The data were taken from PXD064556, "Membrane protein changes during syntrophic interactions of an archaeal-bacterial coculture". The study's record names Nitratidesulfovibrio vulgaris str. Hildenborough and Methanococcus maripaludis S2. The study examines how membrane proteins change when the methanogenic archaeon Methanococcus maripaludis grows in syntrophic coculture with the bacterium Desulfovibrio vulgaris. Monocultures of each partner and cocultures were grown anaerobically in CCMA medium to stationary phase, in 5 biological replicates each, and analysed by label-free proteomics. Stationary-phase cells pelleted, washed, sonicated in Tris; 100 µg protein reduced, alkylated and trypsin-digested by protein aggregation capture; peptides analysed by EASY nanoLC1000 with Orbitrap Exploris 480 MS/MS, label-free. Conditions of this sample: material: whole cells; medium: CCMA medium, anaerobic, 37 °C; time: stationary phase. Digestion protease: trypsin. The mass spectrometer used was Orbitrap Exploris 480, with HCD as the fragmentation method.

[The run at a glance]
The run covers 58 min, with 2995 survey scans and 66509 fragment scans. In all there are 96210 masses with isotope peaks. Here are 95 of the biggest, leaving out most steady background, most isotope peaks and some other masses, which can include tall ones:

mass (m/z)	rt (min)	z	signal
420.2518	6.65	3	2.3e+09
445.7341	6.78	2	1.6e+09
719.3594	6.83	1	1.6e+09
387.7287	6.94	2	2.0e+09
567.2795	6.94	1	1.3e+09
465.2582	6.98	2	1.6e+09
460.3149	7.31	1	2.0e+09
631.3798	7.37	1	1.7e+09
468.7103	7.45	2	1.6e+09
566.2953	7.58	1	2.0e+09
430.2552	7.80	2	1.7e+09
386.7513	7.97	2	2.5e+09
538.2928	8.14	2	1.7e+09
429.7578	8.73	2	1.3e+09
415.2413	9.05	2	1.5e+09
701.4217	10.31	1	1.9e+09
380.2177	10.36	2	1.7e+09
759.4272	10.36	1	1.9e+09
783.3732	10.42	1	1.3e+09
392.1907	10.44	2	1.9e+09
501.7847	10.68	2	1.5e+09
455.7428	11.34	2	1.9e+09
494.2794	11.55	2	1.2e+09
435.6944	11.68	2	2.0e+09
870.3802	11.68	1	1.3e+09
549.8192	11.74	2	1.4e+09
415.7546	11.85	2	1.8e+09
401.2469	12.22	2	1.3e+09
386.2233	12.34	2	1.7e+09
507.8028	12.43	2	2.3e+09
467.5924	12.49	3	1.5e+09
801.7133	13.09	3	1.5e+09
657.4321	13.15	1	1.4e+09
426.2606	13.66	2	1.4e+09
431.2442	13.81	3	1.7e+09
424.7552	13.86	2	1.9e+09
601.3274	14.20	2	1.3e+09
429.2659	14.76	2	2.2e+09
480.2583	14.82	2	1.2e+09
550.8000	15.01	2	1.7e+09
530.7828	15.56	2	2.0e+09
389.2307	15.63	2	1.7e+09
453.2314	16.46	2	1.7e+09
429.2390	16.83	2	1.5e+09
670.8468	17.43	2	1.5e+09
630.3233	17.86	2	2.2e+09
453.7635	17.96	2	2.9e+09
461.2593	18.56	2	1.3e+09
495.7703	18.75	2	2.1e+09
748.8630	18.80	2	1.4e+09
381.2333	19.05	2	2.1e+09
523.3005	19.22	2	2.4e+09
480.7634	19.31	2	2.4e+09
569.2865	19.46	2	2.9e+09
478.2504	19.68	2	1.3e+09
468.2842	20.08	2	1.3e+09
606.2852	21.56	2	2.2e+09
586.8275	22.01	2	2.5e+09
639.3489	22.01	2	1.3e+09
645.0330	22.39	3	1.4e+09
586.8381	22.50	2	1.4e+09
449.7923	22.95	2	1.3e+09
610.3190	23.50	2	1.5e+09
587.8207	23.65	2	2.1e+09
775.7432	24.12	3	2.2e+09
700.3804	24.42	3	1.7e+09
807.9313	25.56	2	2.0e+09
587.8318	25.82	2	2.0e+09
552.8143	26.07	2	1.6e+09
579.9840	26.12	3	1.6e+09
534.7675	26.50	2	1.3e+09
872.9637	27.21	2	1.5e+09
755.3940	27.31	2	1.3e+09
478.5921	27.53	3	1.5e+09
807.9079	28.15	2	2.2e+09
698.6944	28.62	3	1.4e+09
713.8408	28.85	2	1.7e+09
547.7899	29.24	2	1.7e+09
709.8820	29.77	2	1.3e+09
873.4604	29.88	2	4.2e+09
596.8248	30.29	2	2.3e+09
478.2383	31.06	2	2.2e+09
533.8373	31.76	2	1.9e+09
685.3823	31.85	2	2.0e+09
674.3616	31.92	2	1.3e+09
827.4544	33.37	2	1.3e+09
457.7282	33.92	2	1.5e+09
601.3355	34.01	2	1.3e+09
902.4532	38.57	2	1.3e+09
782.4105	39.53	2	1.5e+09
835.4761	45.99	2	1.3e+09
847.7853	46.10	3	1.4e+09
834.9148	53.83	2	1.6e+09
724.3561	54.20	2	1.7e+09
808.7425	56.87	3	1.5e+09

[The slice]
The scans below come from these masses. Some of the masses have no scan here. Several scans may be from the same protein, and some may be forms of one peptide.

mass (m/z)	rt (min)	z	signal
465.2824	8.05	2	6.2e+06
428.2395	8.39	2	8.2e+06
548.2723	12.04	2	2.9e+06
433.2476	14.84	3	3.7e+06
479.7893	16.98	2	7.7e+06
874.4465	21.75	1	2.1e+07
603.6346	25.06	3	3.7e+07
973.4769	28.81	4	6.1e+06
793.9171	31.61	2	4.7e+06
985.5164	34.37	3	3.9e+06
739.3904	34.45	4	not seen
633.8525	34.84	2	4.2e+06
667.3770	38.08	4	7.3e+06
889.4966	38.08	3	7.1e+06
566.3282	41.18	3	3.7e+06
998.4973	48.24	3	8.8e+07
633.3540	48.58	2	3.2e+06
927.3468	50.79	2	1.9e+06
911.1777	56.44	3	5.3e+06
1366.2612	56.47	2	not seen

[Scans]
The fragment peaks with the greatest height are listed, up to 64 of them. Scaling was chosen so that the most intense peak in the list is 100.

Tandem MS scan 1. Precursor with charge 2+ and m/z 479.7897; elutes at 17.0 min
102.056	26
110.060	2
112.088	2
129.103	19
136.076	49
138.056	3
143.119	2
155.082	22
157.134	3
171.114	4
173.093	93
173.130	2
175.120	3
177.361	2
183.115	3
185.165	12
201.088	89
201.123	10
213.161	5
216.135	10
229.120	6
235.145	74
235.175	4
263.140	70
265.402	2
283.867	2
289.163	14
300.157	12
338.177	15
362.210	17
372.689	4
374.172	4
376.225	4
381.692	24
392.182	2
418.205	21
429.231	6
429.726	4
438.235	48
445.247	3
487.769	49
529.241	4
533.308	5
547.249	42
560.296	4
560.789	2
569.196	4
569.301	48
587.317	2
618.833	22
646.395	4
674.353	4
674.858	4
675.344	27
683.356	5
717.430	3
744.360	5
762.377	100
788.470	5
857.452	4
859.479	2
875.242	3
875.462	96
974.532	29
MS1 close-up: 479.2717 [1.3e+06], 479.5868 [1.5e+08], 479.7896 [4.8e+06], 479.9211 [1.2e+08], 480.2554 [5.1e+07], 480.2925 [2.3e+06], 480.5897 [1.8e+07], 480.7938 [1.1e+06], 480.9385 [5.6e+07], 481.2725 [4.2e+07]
Interpretation: VAAALASVTR (low, 55%)
Identified fragments:
  788.470 y8
  533.308 y5
  171.114 b2
  646.395 y6
  175.120 y1
  445.247 y4-NH3
  717.430 y7
  143.119 a2
  112.088 immonium R-NH3
Looks chimeric with: AEVYVLSKEEGGR (3+), giving b2 201.088, y3 289.163, b3 300.157, y4 418.205, y5 547.249, y6 675.344, y7 762.377, y8 875.462, y9 974.532

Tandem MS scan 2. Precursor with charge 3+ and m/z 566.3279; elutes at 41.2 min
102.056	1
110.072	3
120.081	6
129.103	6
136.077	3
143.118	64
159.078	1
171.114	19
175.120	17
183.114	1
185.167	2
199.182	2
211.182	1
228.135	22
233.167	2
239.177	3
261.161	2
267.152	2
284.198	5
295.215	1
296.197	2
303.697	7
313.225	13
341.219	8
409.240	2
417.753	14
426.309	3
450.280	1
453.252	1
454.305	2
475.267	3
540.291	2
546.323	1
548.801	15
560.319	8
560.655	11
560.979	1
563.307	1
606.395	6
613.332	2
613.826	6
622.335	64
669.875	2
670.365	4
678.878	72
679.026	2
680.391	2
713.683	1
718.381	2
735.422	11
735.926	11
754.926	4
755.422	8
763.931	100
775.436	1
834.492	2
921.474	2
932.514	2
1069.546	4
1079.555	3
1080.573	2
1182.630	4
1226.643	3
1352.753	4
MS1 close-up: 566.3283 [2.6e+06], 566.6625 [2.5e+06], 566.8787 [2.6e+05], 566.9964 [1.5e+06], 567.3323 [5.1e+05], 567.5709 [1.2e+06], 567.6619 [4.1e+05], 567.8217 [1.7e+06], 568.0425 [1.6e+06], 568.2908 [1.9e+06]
Interpretation: GLGLIFFDLDRFKR (high, 99%)
Identified fragments:
  763.931 y12^2
  678.878 y10^2
  143.118 a2
  622.335 y9^2
  228.135 b3
  171.114 b2
  175.120 y1
  548.801 y8^2
  417.753 y6^2
  313.225 a4
  735.926 y11^2 M+1
  560.655 parent-NH3^3
  735.422 y11^2
  560.319 parent-H2O^3
  341.219 b4
  755.422 y12-NH3^2
  303.697 y4^2
  613.826 y9-NH3^2
  120.081 immonium F
  284.198 internal-LGL
  754.926 y12-H2O^2
  670.365 y10-NH3^2
  475.267 y7^2
  1226.643 y9-NH3
  426.309 a5
  233.167 internal-IF-CO
  669.875 y10-H2O^2
  613.332 y9-H2O^2
  261.161 internal-IF
  454.305 b5
  834.492 y6
  540.291 y8-NH3^2
  409.240 y6-NH3^2
  450.280 y3

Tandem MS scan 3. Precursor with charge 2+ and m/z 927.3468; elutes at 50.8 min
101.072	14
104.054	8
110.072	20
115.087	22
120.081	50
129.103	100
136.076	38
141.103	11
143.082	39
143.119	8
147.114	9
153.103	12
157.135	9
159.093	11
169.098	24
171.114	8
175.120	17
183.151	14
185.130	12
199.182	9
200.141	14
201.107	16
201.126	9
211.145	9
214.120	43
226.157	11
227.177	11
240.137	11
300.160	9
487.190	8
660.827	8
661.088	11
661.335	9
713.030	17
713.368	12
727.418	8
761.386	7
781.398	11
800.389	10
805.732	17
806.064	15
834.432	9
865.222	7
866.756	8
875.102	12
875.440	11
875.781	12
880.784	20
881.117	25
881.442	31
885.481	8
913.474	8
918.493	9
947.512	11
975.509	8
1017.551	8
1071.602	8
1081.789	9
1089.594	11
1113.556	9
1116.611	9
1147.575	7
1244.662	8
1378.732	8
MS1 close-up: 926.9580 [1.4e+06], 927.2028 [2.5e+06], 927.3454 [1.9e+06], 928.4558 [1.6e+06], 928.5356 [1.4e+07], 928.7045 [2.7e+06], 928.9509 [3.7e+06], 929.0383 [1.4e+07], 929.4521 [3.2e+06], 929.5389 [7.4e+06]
Interpretation: none found

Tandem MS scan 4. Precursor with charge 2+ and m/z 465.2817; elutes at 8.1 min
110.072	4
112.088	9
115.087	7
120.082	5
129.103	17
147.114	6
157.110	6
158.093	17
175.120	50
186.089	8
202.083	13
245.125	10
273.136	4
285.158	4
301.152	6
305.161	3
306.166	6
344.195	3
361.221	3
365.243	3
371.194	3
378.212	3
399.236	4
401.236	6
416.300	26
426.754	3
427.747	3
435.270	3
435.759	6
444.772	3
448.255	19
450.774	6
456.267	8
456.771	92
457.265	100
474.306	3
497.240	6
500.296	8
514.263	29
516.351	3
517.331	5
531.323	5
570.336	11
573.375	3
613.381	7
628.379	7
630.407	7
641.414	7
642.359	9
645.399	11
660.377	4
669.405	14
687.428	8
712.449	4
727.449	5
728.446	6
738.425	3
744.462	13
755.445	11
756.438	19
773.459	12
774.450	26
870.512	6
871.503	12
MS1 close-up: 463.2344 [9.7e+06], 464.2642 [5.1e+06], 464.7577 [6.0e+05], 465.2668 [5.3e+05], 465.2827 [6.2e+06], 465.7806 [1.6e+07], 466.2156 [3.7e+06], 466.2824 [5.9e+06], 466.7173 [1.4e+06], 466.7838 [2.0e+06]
Interpretation: RLEDKIR (fairly high, 90%) / RELDKLR (very low, 10%)
Identified fragments for the leading candidate:
  456.771 parent-NH3^2
  175.120 y1
  514.263 b4
  416.300 y3
  158.093 y1-NH3
  773.459 y6
  755.445 b6
  112.088 immonium R-NH3
  642.359 b5
  157.110 y1-H2O
  497.240 b4-NH3
  531.323 y4
  727.449 a6
  399.236 b3
  660.377 y5
  738.425 b6-NH3

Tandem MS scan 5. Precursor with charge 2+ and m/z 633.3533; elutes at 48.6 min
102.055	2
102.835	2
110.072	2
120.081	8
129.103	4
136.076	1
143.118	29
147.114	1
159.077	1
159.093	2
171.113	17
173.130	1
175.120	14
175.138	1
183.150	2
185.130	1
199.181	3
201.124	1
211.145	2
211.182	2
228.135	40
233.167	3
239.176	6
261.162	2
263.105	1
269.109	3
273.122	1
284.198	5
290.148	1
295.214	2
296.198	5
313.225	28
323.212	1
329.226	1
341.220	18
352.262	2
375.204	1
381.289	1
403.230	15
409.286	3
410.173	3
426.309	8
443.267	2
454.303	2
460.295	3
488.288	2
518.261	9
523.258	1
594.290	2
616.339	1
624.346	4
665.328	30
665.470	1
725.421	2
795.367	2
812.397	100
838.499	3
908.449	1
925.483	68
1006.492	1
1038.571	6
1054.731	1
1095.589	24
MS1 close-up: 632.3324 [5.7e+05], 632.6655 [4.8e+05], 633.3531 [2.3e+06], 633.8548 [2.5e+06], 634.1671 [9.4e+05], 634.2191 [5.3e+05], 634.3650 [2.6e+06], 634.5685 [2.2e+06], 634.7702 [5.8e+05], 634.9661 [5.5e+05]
Compared with scan 2, the neutral mass is about 431.27 Da lighter. The peaks in common include that scan's b2, b3, b4, b5 and y1. Shifted by that mass: scan 2's y6 to 403.230 (y3 here).
Interpretation: GLGLIFFDLDR (high, 99%)
Identified fragments:
  812.397 y6
  925.483 y7
  228.135 b3
  665.328 y5
  143.118 a2
  313.225 a4
  1095.589 y9
  341.220 b4
  171.113 b2
  403.230 y3
  175.120 y1
  518.261 y4
  426.309 a5
  120.081 immonium F
  1038.571 y8
  284.198 internal-LGL
  624.346 parent-H2O^2
  233.167 internal-IF-CO
  410.173 internal-FFD
  454.303 b5
  261.162 internal-IF
  795.367 y6-NH3
  273.122 y2-NH3
  908.449 y7-NH3
  523.258 internal-IFFD
  290.148 y2
  323.212 b4-H2O
  263.105 internal-FD

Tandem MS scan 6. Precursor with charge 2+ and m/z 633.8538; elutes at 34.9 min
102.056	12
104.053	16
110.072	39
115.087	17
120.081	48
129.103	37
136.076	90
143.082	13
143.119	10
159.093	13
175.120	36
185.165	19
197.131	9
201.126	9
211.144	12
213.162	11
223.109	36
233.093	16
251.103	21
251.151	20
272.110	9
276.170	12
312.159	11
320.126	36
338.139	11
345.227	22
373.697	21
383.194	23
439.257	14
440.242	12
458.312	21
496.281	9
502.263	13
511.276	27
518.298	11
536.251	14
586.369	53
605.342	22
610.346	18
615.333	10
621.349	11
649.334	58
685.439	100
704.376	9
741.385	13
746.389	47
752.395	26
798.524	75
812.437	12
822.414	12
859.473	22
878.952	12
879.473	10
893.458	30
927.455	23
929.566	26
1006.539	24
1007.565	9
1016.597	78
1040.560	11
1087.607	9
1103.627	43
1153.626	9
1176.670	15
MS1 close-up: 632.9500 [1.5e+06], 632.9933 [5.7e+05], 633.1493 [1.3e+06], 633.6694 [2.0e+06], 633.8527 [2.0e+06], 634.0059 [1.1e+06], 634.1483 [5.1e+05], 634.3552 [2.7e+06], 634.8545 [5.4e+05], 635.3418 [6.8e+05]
Interpretation: YSSMLVQLGIR (high, 99%)
Identified fragments:
  685.439 y6
  136.076 immonium Y
  1016.597 y9
  798.524 y7
  586.369 y5
  1103.627 y10
  320.126 b3-H2O
  223.109 a2
  175.120 y1
  929.566 y8
  345.227 y3
  251.103 b2
  458.312 y4
  185.165 internal-LV-CO
  233.093 b2-H2O
  104.053 immonium M
  338.139 b3
  213.162 internal-LV
Looks chimeric with: RSEYIPLLDAMVAHAGR (3+), giving y4 440.242, y5 511.276, b4 536.251, y6 610.346, b5 649.334, y7 741.385, b6 746.389, b7 859.473, y9 927.455, y11 1153.626

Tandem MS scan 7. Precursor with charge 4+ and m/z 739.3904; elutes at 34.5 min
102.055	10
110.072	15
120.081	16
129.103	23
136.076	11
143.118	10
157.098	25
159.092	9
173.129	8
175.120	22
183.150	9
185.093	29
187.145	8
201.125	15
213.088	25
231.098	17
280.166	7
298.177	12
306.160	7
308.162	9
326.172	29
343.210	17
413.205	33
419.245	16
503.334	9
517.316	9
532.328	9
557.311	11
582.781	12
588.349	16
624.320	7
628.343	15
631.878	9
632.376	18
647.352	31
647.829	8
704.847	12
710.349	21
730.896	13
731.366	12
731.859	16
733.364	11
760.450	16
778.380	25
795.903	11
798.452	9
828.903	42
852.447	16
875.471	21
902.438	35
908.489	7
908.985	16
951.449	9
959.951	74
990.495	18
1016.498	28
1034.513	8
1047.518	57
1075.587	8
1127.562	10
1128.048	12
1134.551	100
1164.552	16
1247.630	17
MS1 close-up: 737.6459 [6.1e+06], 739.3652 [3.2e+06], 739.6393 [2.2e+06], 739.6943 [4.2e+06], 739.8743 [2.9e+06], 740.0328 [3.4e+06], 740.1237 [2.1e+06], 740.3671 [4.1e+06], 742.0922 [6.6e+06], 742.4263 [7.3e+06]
Interpretation: ALQSYHFLSTELAHVQGGQEGIAATLGR (fairly high, 90%)
Identified fragments:
  1047.518 b9
  175.120 y1
  588.349 y6
  852.447 y24^3
  120.081 immonium F
  110.072 immonium H
  731.366 b13^2
  136.076 immonium Y
  102.055 immonium E
  1127.562 b21^2
  517.316 y5
  1034.513 b19^2

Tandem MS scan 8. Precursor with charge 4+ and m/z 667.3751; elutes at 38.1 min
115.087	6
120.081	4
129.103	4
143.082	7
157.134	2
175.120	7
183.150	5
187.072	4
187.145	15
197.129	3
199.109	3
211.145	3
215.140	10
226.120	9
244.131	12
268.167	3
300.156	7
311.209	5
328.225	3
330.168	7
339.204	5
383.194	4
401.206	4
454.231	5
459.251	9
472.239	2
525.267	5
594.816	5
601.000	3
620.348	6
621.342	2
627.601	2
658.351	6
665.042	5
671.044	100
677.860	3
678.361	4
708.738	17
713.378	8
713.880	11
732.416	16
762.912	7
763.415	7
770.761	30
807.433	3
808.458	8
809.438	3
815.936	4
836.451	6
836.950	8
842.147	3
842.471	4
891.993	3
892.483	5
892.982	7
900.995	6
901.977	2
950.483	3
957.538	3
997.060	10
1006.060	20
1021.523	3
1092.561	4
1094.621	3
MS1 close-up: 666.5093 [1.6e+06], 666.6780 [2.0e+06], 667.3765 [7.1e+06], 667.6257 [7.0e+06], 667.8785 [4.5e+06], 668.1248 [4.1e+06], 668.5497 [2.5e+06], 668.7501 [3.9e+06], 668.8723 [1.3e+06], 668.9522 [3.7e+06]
Interpretation: AATLDALPLGITLLDRDGSAIGSNRR (fairly high, 90%)
Identified fragments:
  671.044 y19^3
  770.761 y22^3
  1006.060 y19^2
  708.738 y20^3
  732.416 y21^3
  187.145 internal-TL-CO
  244.131 b3
  215.140 internal-TL
  997.060 y19-H2O^2
  459.251 y9^2
  226.120 b3-H2O
  808.458 y23^3
  300.156 internal-LDA
  892.982 y17-NH3^2 M+1
  143.082 b2
  175.120 y1
  330.168 internal-TLD
  900.995 y17^2
  115.087 a2
  892.483 y17-NH3^2
  183.150 internal-LP-CO
  454.231 b5-H2O
  594.816 y11^2
  339.204 b4-H2O
  525.267 b6-H2O
  842.471 y8-H2O
  815.936 y15^2
  401.206 internal-ATLD
  187.072 internal-DA
  328.225 internal-ITL
  807.433 y15-NH3^2
  268.167 internal-PLG
  842.147 y24^3
  197.129 internal-TL-H2O
  957.538 y18^2
  211.145 internal-LP
  601.000 y17^3
  891.993 y17-H2O^2
  472.239 b5

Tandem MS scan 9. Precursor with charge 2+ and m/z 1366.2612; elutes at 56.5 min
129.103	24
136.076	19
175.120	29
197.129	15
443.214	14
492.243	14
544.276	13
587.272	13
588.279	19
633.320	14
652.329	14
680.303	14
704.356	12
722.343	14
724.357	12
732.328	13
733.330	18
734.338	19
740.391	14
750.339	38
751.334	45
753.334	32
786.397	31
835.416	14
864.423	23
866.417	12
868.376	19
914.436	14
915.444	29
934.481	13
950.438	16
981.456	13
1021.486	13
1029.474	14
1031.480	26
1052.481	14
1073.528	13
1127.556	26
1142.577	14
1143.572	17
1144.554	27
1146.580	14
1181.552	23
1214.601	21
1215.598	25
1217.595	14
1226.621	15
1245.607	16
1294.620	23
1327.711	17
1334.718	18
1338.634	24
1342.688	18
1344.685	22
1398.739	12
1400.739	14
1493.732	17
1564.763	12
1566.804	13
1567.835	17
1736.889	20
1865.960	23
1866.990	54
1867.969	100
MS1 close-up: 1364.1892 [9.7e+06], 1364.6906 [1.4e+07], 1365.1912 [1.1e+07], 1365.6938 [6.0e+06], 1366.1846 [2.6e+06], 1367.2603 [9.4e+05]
Interpretation: LIAMDPVLAAAVLNLVNSPYYGLASR (low, 60%)
Identified fragments:
  175.120 y1
  1127.556 y10
  136.076 immonium Y
  1226.621 y11
  740.391 b7
  544.276 b5
  1566.804 y14

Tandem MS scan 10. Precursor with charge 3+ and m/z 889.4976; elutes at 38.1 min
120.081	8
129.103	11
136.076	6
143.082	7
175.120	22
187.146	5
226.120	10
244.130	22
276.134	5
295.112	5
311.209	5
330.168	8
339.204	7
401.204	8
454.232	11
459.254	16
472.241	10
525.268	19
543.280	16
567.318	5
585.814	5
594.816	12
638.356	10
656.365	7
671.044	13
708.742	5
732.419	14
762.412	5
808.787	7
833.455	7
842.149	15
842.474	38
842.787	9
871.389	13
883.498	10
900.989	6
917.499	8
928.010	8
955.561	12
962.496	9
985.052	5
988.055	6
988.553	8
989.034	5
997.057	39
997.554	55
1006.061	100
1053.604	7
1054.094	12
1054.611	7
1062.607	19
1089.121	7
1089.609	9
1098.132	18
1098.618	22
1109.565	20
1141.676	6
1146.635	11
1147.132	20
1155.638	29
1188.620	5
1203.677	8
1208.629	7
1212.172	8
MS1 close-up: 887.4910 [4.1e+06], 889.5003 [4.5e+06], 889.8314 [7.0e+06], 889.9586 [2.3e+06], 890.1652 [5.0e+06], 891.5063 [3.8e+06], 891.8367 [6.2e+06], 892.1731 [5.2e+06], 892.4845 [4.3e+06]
The same neutral mass as scan 8, in a different charge state and at about the same time. The peaks in common include scan 8's b2, b3, b5, y1, y9^2, y11^2, y17^2 and y19^2.
Interpretation: AATLDALPLGITLLDRDGSAIGSNRR (fairly high, 90%)
Identified fragments:
  1006.061 y19^2
  997.554 y19-NH3^2
  997.057 y19-H2O^2
  842.474 y8-H2O
  1155.638 y22^2
  244.130 b3
  175.120 y1
  1147.132 y22-NH3^2
  525.268 b6-H2O
  1062.607 y20^2
  1098.132 y21^2
  543.280 b6
  459.254 y9^2
  594.816 y11^2
  1054.094 y20-NH3^2
  454.232 b5-H2O
  1146.635 y22-H2O^2
  226.120 b3-H2O
  883.498 parent-H2O^3
  472.241 b5
  638.356 b7-H2O
  1089.609 y21-NH3^2
  330.168 internal-TLD
  401.204 internal-ATLD
  1203.677 y23-NH3^2
  1212.172 y23^2
  917.499 y9
  143.082 b2
  1089.121 y21-H2O^2
  339.204 b4-H2O
  1053.604 y20-H2O^2
  656.365 b7
  900.989 y17^2
  1188.620 y11
  585.814 y11-H2O^2

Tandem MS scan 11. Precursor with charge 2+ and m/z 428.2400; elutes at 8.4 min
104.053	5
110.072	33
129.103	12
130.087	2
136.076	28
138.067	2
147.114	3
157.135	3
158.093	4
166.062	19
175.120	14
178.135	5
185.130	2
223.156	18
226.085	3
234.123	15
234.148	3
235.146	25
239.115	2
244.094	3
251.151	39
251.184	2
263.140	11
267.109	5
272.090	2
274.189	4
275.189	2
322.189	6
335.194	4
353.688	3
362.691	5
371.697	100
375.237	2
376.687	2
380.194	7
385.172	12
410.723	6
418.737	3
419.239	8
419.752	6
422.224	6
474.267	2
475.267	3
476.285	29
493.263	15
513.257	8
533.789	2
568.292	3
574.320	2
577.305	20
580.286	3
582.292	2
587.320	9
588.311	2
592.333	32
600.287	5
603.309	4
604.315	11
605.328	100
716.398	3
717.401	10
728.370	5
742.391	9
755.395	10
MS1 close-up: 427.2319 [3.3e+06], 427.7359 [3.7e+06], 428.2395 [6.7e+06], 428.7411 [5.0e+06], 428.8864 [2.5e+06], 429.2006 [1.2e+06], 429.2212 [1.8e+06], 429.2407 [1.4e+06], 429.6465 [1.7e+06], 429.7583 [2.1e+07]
Interpretation: LHETSLR (high, 99%)
Identified fragments:
  371.697 y6^2
  605.328 y5
  251.151 b2
  110.072 immonium H
  476.285 y4
  223.156 a2
  175.120 y1
  587.320 y5-H2O
  742.391 y6
  380.194 b3
  362.691 y6-H2O^2
  267.109 internal-HE
  158.093 y1-NH3
  239.115 internal-HE-CO
  375.237 y3

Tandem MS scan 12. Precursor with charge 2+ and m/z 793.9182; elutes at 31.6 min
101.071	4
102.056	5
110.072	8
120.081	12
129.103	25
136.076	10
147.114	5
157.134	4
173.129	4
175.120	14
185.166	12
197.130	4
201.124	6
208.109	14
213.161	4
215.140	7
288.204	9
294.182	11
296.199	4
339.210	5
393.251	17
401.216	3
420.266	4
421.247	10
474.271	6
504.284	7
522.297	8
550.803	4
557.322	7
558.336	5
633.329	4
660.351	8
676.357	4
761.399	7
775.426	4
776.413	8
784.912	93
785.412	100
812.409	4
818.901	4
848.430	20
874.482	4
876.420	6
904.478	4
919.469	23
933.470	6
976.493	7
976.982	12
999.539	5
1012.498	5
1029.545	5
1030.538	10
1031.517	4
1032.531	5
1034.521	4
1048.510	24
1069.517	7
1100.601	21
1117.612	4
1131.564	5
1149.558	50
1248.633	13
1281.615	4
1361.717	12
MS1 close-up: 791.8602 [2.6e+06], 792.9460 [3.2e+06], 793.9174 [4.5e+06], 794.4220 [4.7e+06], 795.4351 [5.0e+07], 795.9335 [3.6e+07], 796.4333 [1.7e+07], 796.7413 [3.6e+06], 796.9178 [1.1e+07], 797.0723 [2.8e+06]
Interpretation: QPLVTEASTWGELR (high, 99%)
Identified fragments:
  785.412 parent-NH3^2
  784.912 parent-H2O^2
  1149.558 y10
  1048.510 y9
  919.469 y8
  848.430 y7
  208.109 b2-H2O
  175.120 y1
  1248.633 y11
  185.166 internal-LV-CO
  1361.717 y12
  421.247 b4-NH3
  288.204 y2
  522.297 b5-NH3
  660.351 y5
  761.399 y6
  201.124 internal-VT
  474.271 y4
  102.056 immonium E
  339.210 b3
  173.129 internal-VT-CO
  420.266 b4-H2O
  1281.615 b12-H2O
  101.071 a1
  213.161 internal-LV

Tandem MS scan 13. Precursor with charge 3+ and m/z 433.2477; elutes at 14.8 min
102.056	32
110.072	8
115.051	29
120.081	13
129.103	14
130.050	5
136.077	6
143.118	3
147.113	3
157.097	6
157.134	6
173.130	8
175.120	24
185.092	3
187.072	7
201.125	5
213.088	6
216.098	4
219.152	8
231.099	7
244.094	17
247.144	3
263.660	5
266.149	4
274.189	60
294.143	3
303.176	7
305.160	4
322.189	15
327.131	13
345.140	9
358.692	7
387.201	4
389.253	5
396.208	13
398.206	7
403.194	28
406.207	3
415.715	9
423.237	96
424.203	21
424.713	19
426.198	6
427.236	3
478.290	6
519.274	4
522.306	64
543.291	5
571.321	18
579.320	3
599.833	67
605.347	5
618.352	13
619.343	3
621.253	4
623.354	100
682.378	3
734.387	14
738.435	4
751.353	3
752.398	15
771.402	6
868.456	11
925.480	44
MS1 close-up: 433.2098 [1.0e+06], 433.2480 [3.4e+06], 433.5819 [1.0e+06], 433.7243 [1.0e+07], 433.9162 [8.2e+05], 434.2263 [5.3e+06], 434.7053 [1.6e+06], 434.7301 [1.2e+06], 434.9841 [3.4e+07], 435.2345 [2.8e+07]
Interpretation: VGGETVIRPDVR (medium, 80%)
Identified fragments:
  599.833 y11^2
  274.189 y2
  102.056 immonium E
  175.120 y1
  571.321 y10^2
  244.094 internal-GGE
  129.103 a2
  345.140 internal-GGET
  426.198 b5-H2O
  478.290 y8^2
  157.097 b2
  738.435 y6-NH3

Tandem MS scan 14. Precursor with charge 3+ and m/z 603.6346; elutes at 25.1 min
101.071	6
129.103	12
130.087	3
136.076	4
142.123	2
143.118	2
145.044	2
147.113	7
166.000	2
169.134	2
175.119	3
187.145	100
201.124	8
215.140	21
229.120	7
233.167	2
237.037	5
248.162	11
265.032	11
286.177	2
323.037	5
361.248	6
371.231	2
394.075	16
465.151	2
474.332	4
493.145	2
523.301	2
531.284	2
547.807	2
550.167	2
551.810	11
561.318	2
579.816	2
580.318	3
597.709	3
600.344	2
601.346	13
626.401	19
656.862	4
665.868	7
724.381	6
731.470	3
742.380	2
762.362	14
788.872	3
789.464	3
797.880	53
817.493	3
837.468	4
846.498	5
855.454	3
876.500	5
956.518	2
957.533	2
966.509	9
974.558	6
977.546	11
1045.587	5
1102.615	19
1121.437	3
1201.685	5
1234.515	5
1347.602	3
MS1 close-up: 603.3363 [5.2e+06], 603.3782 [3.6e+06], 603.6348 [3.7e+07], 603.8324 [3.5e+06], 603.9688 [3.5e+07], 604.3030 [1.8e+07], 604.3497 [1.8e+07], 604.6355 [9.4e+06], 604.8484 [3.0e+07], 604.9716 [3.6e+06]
Interpretation: TM[+15.9949]ENQLESAYLPQLR (very low, 30%)
Identified fragments:
  626.401 y5
  101.071 immonium Q
  136.076 immonium Y
  789.464 y6
  175.119 y1

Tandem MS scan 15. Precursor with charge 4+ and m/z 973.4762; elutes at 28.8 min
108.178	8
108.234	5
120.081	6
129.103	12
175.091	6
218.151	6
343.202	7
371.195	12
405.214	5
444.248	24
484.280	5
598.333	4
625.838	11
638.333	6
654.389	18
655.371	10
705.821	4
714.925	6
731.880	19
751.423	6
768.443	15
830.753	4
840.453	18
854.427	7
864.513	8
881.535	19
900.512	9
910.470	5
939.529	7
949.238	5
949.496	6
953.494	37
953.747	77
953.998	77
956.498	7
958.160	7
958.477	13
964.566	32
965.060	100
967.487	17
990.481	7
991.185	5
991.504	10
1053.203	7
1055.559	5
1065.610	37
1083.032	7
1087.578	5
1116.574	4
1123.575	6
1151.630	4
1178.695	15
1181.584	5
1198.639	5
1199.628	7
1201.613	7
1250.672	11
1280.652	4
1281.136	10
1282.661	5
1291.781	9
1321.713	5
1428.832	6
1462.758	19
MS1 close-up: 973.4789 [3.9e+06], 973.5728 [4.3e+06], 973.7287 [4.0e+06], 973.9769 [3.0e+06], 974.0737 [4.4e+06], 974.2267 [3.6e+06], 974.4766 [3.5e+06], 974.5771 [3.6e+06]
Interpretation: unassigned

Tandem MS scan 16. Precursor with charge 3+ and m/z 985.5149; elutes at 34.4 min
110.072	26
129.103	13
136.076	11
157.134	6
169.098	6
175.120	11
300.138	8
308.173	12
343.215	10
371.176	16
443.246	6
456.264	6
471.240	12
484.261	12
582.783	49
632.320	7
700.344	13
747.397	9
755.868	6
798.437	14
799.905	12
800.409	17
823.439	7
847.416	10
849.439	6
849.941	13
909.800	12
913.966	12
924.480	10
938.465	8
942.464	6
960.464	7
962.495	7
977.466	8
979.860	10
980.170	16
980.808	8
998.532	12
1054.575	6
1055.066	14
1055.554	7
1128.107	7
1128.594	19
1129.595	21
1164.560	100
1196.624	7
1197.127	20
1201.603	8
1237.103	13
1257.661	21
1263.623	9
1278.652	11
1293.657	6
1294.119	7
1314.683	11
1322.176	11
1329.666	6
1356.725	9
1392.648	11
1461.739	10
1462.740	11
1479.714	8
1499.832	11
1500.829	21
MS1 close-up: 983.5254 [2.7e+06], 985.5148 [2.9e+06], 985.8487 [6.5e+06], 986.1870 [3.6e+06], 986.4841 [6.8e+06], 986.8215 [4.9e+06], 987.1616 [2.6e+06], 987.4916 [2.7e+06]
Interpretation: ALQSYHFLSTELAHVQGGQEGIAATLGR (fairly high, 90%)
Identified fragments:
  110.072 immonium H
  1257.661 y13
  1129.595 y12
  800.409 b14^2 M+1
  849.941 b15^2 M+1
  700.344 b6
  998.532 y10-NH3
  308.173 internal-AHV
  799.905 b14^2
  1462.740 b13 M+1
  136.076 immonium Y
  175.120 y1
  847.416 b7
  1461.739 b13
  747.397 y15^2
  1356.725 y14
  1055.554 y11-NH3
  1196.624 y23^2
  1128.107 y22^2
  849.439 b15^2
  157.134 a2

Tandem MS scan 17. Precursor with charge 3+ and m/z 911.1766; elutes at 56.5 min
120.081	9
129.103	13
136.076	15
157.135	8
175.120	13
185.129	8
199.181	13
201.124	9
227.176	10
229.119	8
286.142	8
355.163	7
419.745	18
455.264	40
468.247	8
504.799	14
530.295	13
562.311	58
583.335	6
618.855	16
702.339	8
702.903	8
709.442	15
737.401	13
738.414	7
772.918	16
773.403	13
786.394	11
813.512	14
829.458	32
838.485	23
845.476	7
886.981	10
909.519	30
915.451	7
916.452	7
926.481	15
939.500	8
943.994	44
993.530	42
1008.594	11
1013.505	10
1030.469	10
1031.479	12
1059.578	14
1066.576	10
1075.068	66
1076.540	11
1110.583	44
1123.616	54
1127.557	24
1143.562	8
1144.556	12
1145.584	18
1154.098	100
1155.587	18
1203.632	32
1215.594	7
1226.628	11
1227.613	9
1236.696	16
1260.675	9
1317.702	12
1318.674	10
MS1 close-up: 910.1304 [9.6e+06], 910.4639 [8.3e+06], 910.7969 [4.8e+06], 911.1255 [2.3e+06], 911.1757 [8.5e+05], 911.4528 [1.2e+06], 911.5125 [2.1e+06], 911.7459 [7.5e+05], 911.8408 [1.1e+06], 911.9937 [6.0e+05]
Interpretation: LIAMDPVLAAAVLNLVNSPYYGLASR (fairly high, 90%)
Identified fragments:
  1127.557 y10
  136.076 immonium Y
  926.481 y8
  175.120 y1
  199.181 a2
  1226.628 y11
  227.176 b2
  1013.505 y9

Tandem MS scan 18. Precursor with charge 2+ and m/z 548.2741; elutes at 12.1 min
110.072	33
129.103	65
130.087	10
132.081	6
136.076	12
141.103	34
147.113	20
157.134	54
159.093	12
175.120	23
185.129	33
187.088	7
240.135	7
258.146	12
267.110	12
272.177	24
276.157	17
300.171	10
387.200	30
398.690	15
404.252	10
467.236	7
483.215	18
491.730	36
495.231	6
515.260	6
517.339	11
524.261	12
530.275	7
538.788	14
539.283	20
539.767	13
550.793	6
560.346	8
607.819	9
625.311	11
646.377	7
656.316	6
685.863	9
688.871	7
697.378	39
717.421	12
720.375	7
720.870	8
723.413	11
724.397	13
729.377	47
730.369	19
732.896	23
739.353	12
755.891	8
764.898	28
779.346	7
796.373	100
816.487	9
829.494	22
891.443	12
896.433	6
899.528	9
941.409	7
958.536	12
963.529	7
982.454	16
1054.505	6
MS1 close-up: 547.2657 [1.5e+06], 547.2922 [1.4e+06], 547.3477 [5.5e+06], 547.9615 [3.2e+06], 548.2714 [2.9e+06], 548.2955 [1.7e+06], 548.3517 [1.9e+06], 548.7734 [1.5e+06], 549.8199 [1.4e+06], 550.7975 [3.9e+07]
Interpretation: LWGNTHPDR (high, 99%)
Identified fragments:
  796.373 y7
  491.730 y8^2
  110.072 immonium H
  387.200 y3
  272.177 a2
  175.120 y1
  483.215 y8-NH3^2
  982.454 y8
  398.690 y7^2
  524.261 y4
  739.353 y6
  159.093 immonium W
  625.311 y5
  300.171 b2
  779.346 y7-NH3
Looks chimeric with: LASGVNHM[+15.9949]VAELKEK (3+), giving y1 147.113, b2 185.129, y2 276.157, y3 404.252, y4 517.339, y5 646.377, y6 717.421, y7 816.487

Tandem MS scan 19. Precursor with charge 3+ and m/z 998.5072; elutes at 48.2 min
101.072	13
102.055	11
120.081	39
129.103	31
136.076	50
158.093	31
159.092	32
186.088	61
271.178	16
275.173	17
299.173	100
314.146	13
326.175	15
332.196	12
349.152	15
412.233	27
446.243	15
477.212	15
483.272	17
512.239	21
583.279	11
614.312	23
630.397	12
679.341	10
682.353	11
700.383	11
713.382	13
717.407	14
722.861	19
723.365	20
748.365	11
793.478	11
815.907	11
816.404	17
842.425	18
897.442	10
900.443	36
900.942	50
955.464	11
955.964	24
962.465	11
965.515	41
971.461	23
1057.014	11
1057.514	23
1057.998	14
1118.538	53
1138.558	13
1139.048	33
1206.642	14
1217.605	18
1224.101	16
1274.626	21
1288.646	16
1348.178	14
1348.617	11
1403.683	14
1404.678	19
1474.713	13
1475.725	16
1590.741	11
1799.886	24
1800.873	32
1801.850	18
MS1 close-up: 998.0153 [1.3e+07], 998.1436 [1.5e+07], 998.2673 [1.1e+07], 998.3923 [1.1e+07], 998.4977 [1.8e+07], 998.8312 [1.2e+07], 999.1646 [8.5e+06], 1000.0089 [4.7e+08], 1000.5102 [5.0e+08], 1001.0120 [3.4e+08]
Interpretation: not identified
A peptide near this m/z would explain some peaks: NALFTGLYGQQPLDADAVFEEVMAHGAK (3+), giving b2 186.088, y3 275.173, b3 299.173, y4 412.233, b4 446.243, y6 614.312, y9 971.461, y11 1217.605

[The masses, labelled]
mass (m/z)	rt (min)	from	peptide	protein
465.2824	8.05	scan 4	RLEDKIR	diguanylate cyclase (Q726B9)
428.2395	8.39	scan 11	LHETSLR	diguanylate cyclase (Q726B9)
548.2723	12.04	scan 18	LWGNTHPDR	diguanylate cyclase (Q726B9)
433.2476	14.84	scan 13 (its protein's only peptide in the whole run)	VGGETVIRPDVR (uncertain)	Sigma-54 dependent transcriptional regulator (Q72EF9), if the peptide is right (rests on one peptide)
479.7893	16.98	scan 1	VAAALASVTR (uncertain)	diguanylate cyclase (Q726B9), if the peptide is right
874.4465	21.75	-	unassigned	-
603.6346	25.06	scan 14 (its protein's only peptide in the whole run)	TM[+15.9949]ENQLESAYLPQLR (only a guess)	Uncharacterized protein (A0A7J9S8U1), if the peptide is right (rests on one peptide)
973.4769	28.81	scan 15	unassigned	-
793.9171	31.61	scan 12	QPLVTEASTWGELR	diguanylate cyclase (Q726B9)
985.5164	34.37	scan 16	ALQSYHFLSTELAHVQGGQEGIAATLGR	diguanylate cyclase (Q726B9)
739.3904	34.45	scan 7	ALQSYHFLSTELAHVQGGQEGIAATLGR	diguanylate cyclase (Q726B9)
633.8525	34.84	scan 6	YSSMLVQLGIR	diguanylate cyclase (Q726B9)
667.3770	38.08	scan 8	AATLDALPLGITLLDRDGSAIGSNRR	diguanylate cyclase (Q726B9)
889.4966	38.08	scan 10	AATLDALPLGITLLDRDGSAIGSNRR	diguanylate cyclase (Q726B9)
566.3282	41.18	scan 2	GLGLIFFDLDRFKR	diguanylate cyclase (Q726B9)
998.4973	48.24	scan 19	unassigned	-
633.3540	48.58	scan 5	GLGLIFFDLDR	diguanylate cyclase (Q726B9)
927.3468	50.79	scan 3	unassigned	-
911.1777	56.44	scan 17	LIAMDPVLAAAVLNLVNSPYYGLASR	diguanylate cyclase (Q726B9)
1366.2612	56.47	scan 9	LIAMDPVLAAAVLNLVNSPYYGLASR (uncertain)	diguanylate cyclase (Q726B9), if the peptide is right

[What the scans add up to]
- Scans 2, 4, 5, 6, 7, 8, 10, 11, 12, 16, 17 and 18: 10 peptides of diguanylate cyclase (DVU_3180, Q726B9, Nitratidesulfovibrio vulgaris). These scans cover residues 47-72, 184-192, 278-288, 296-330, 386-399, 438-463, 667-673 and 707-720 of its 833 residues. Scans 1 and 9 may belong here too.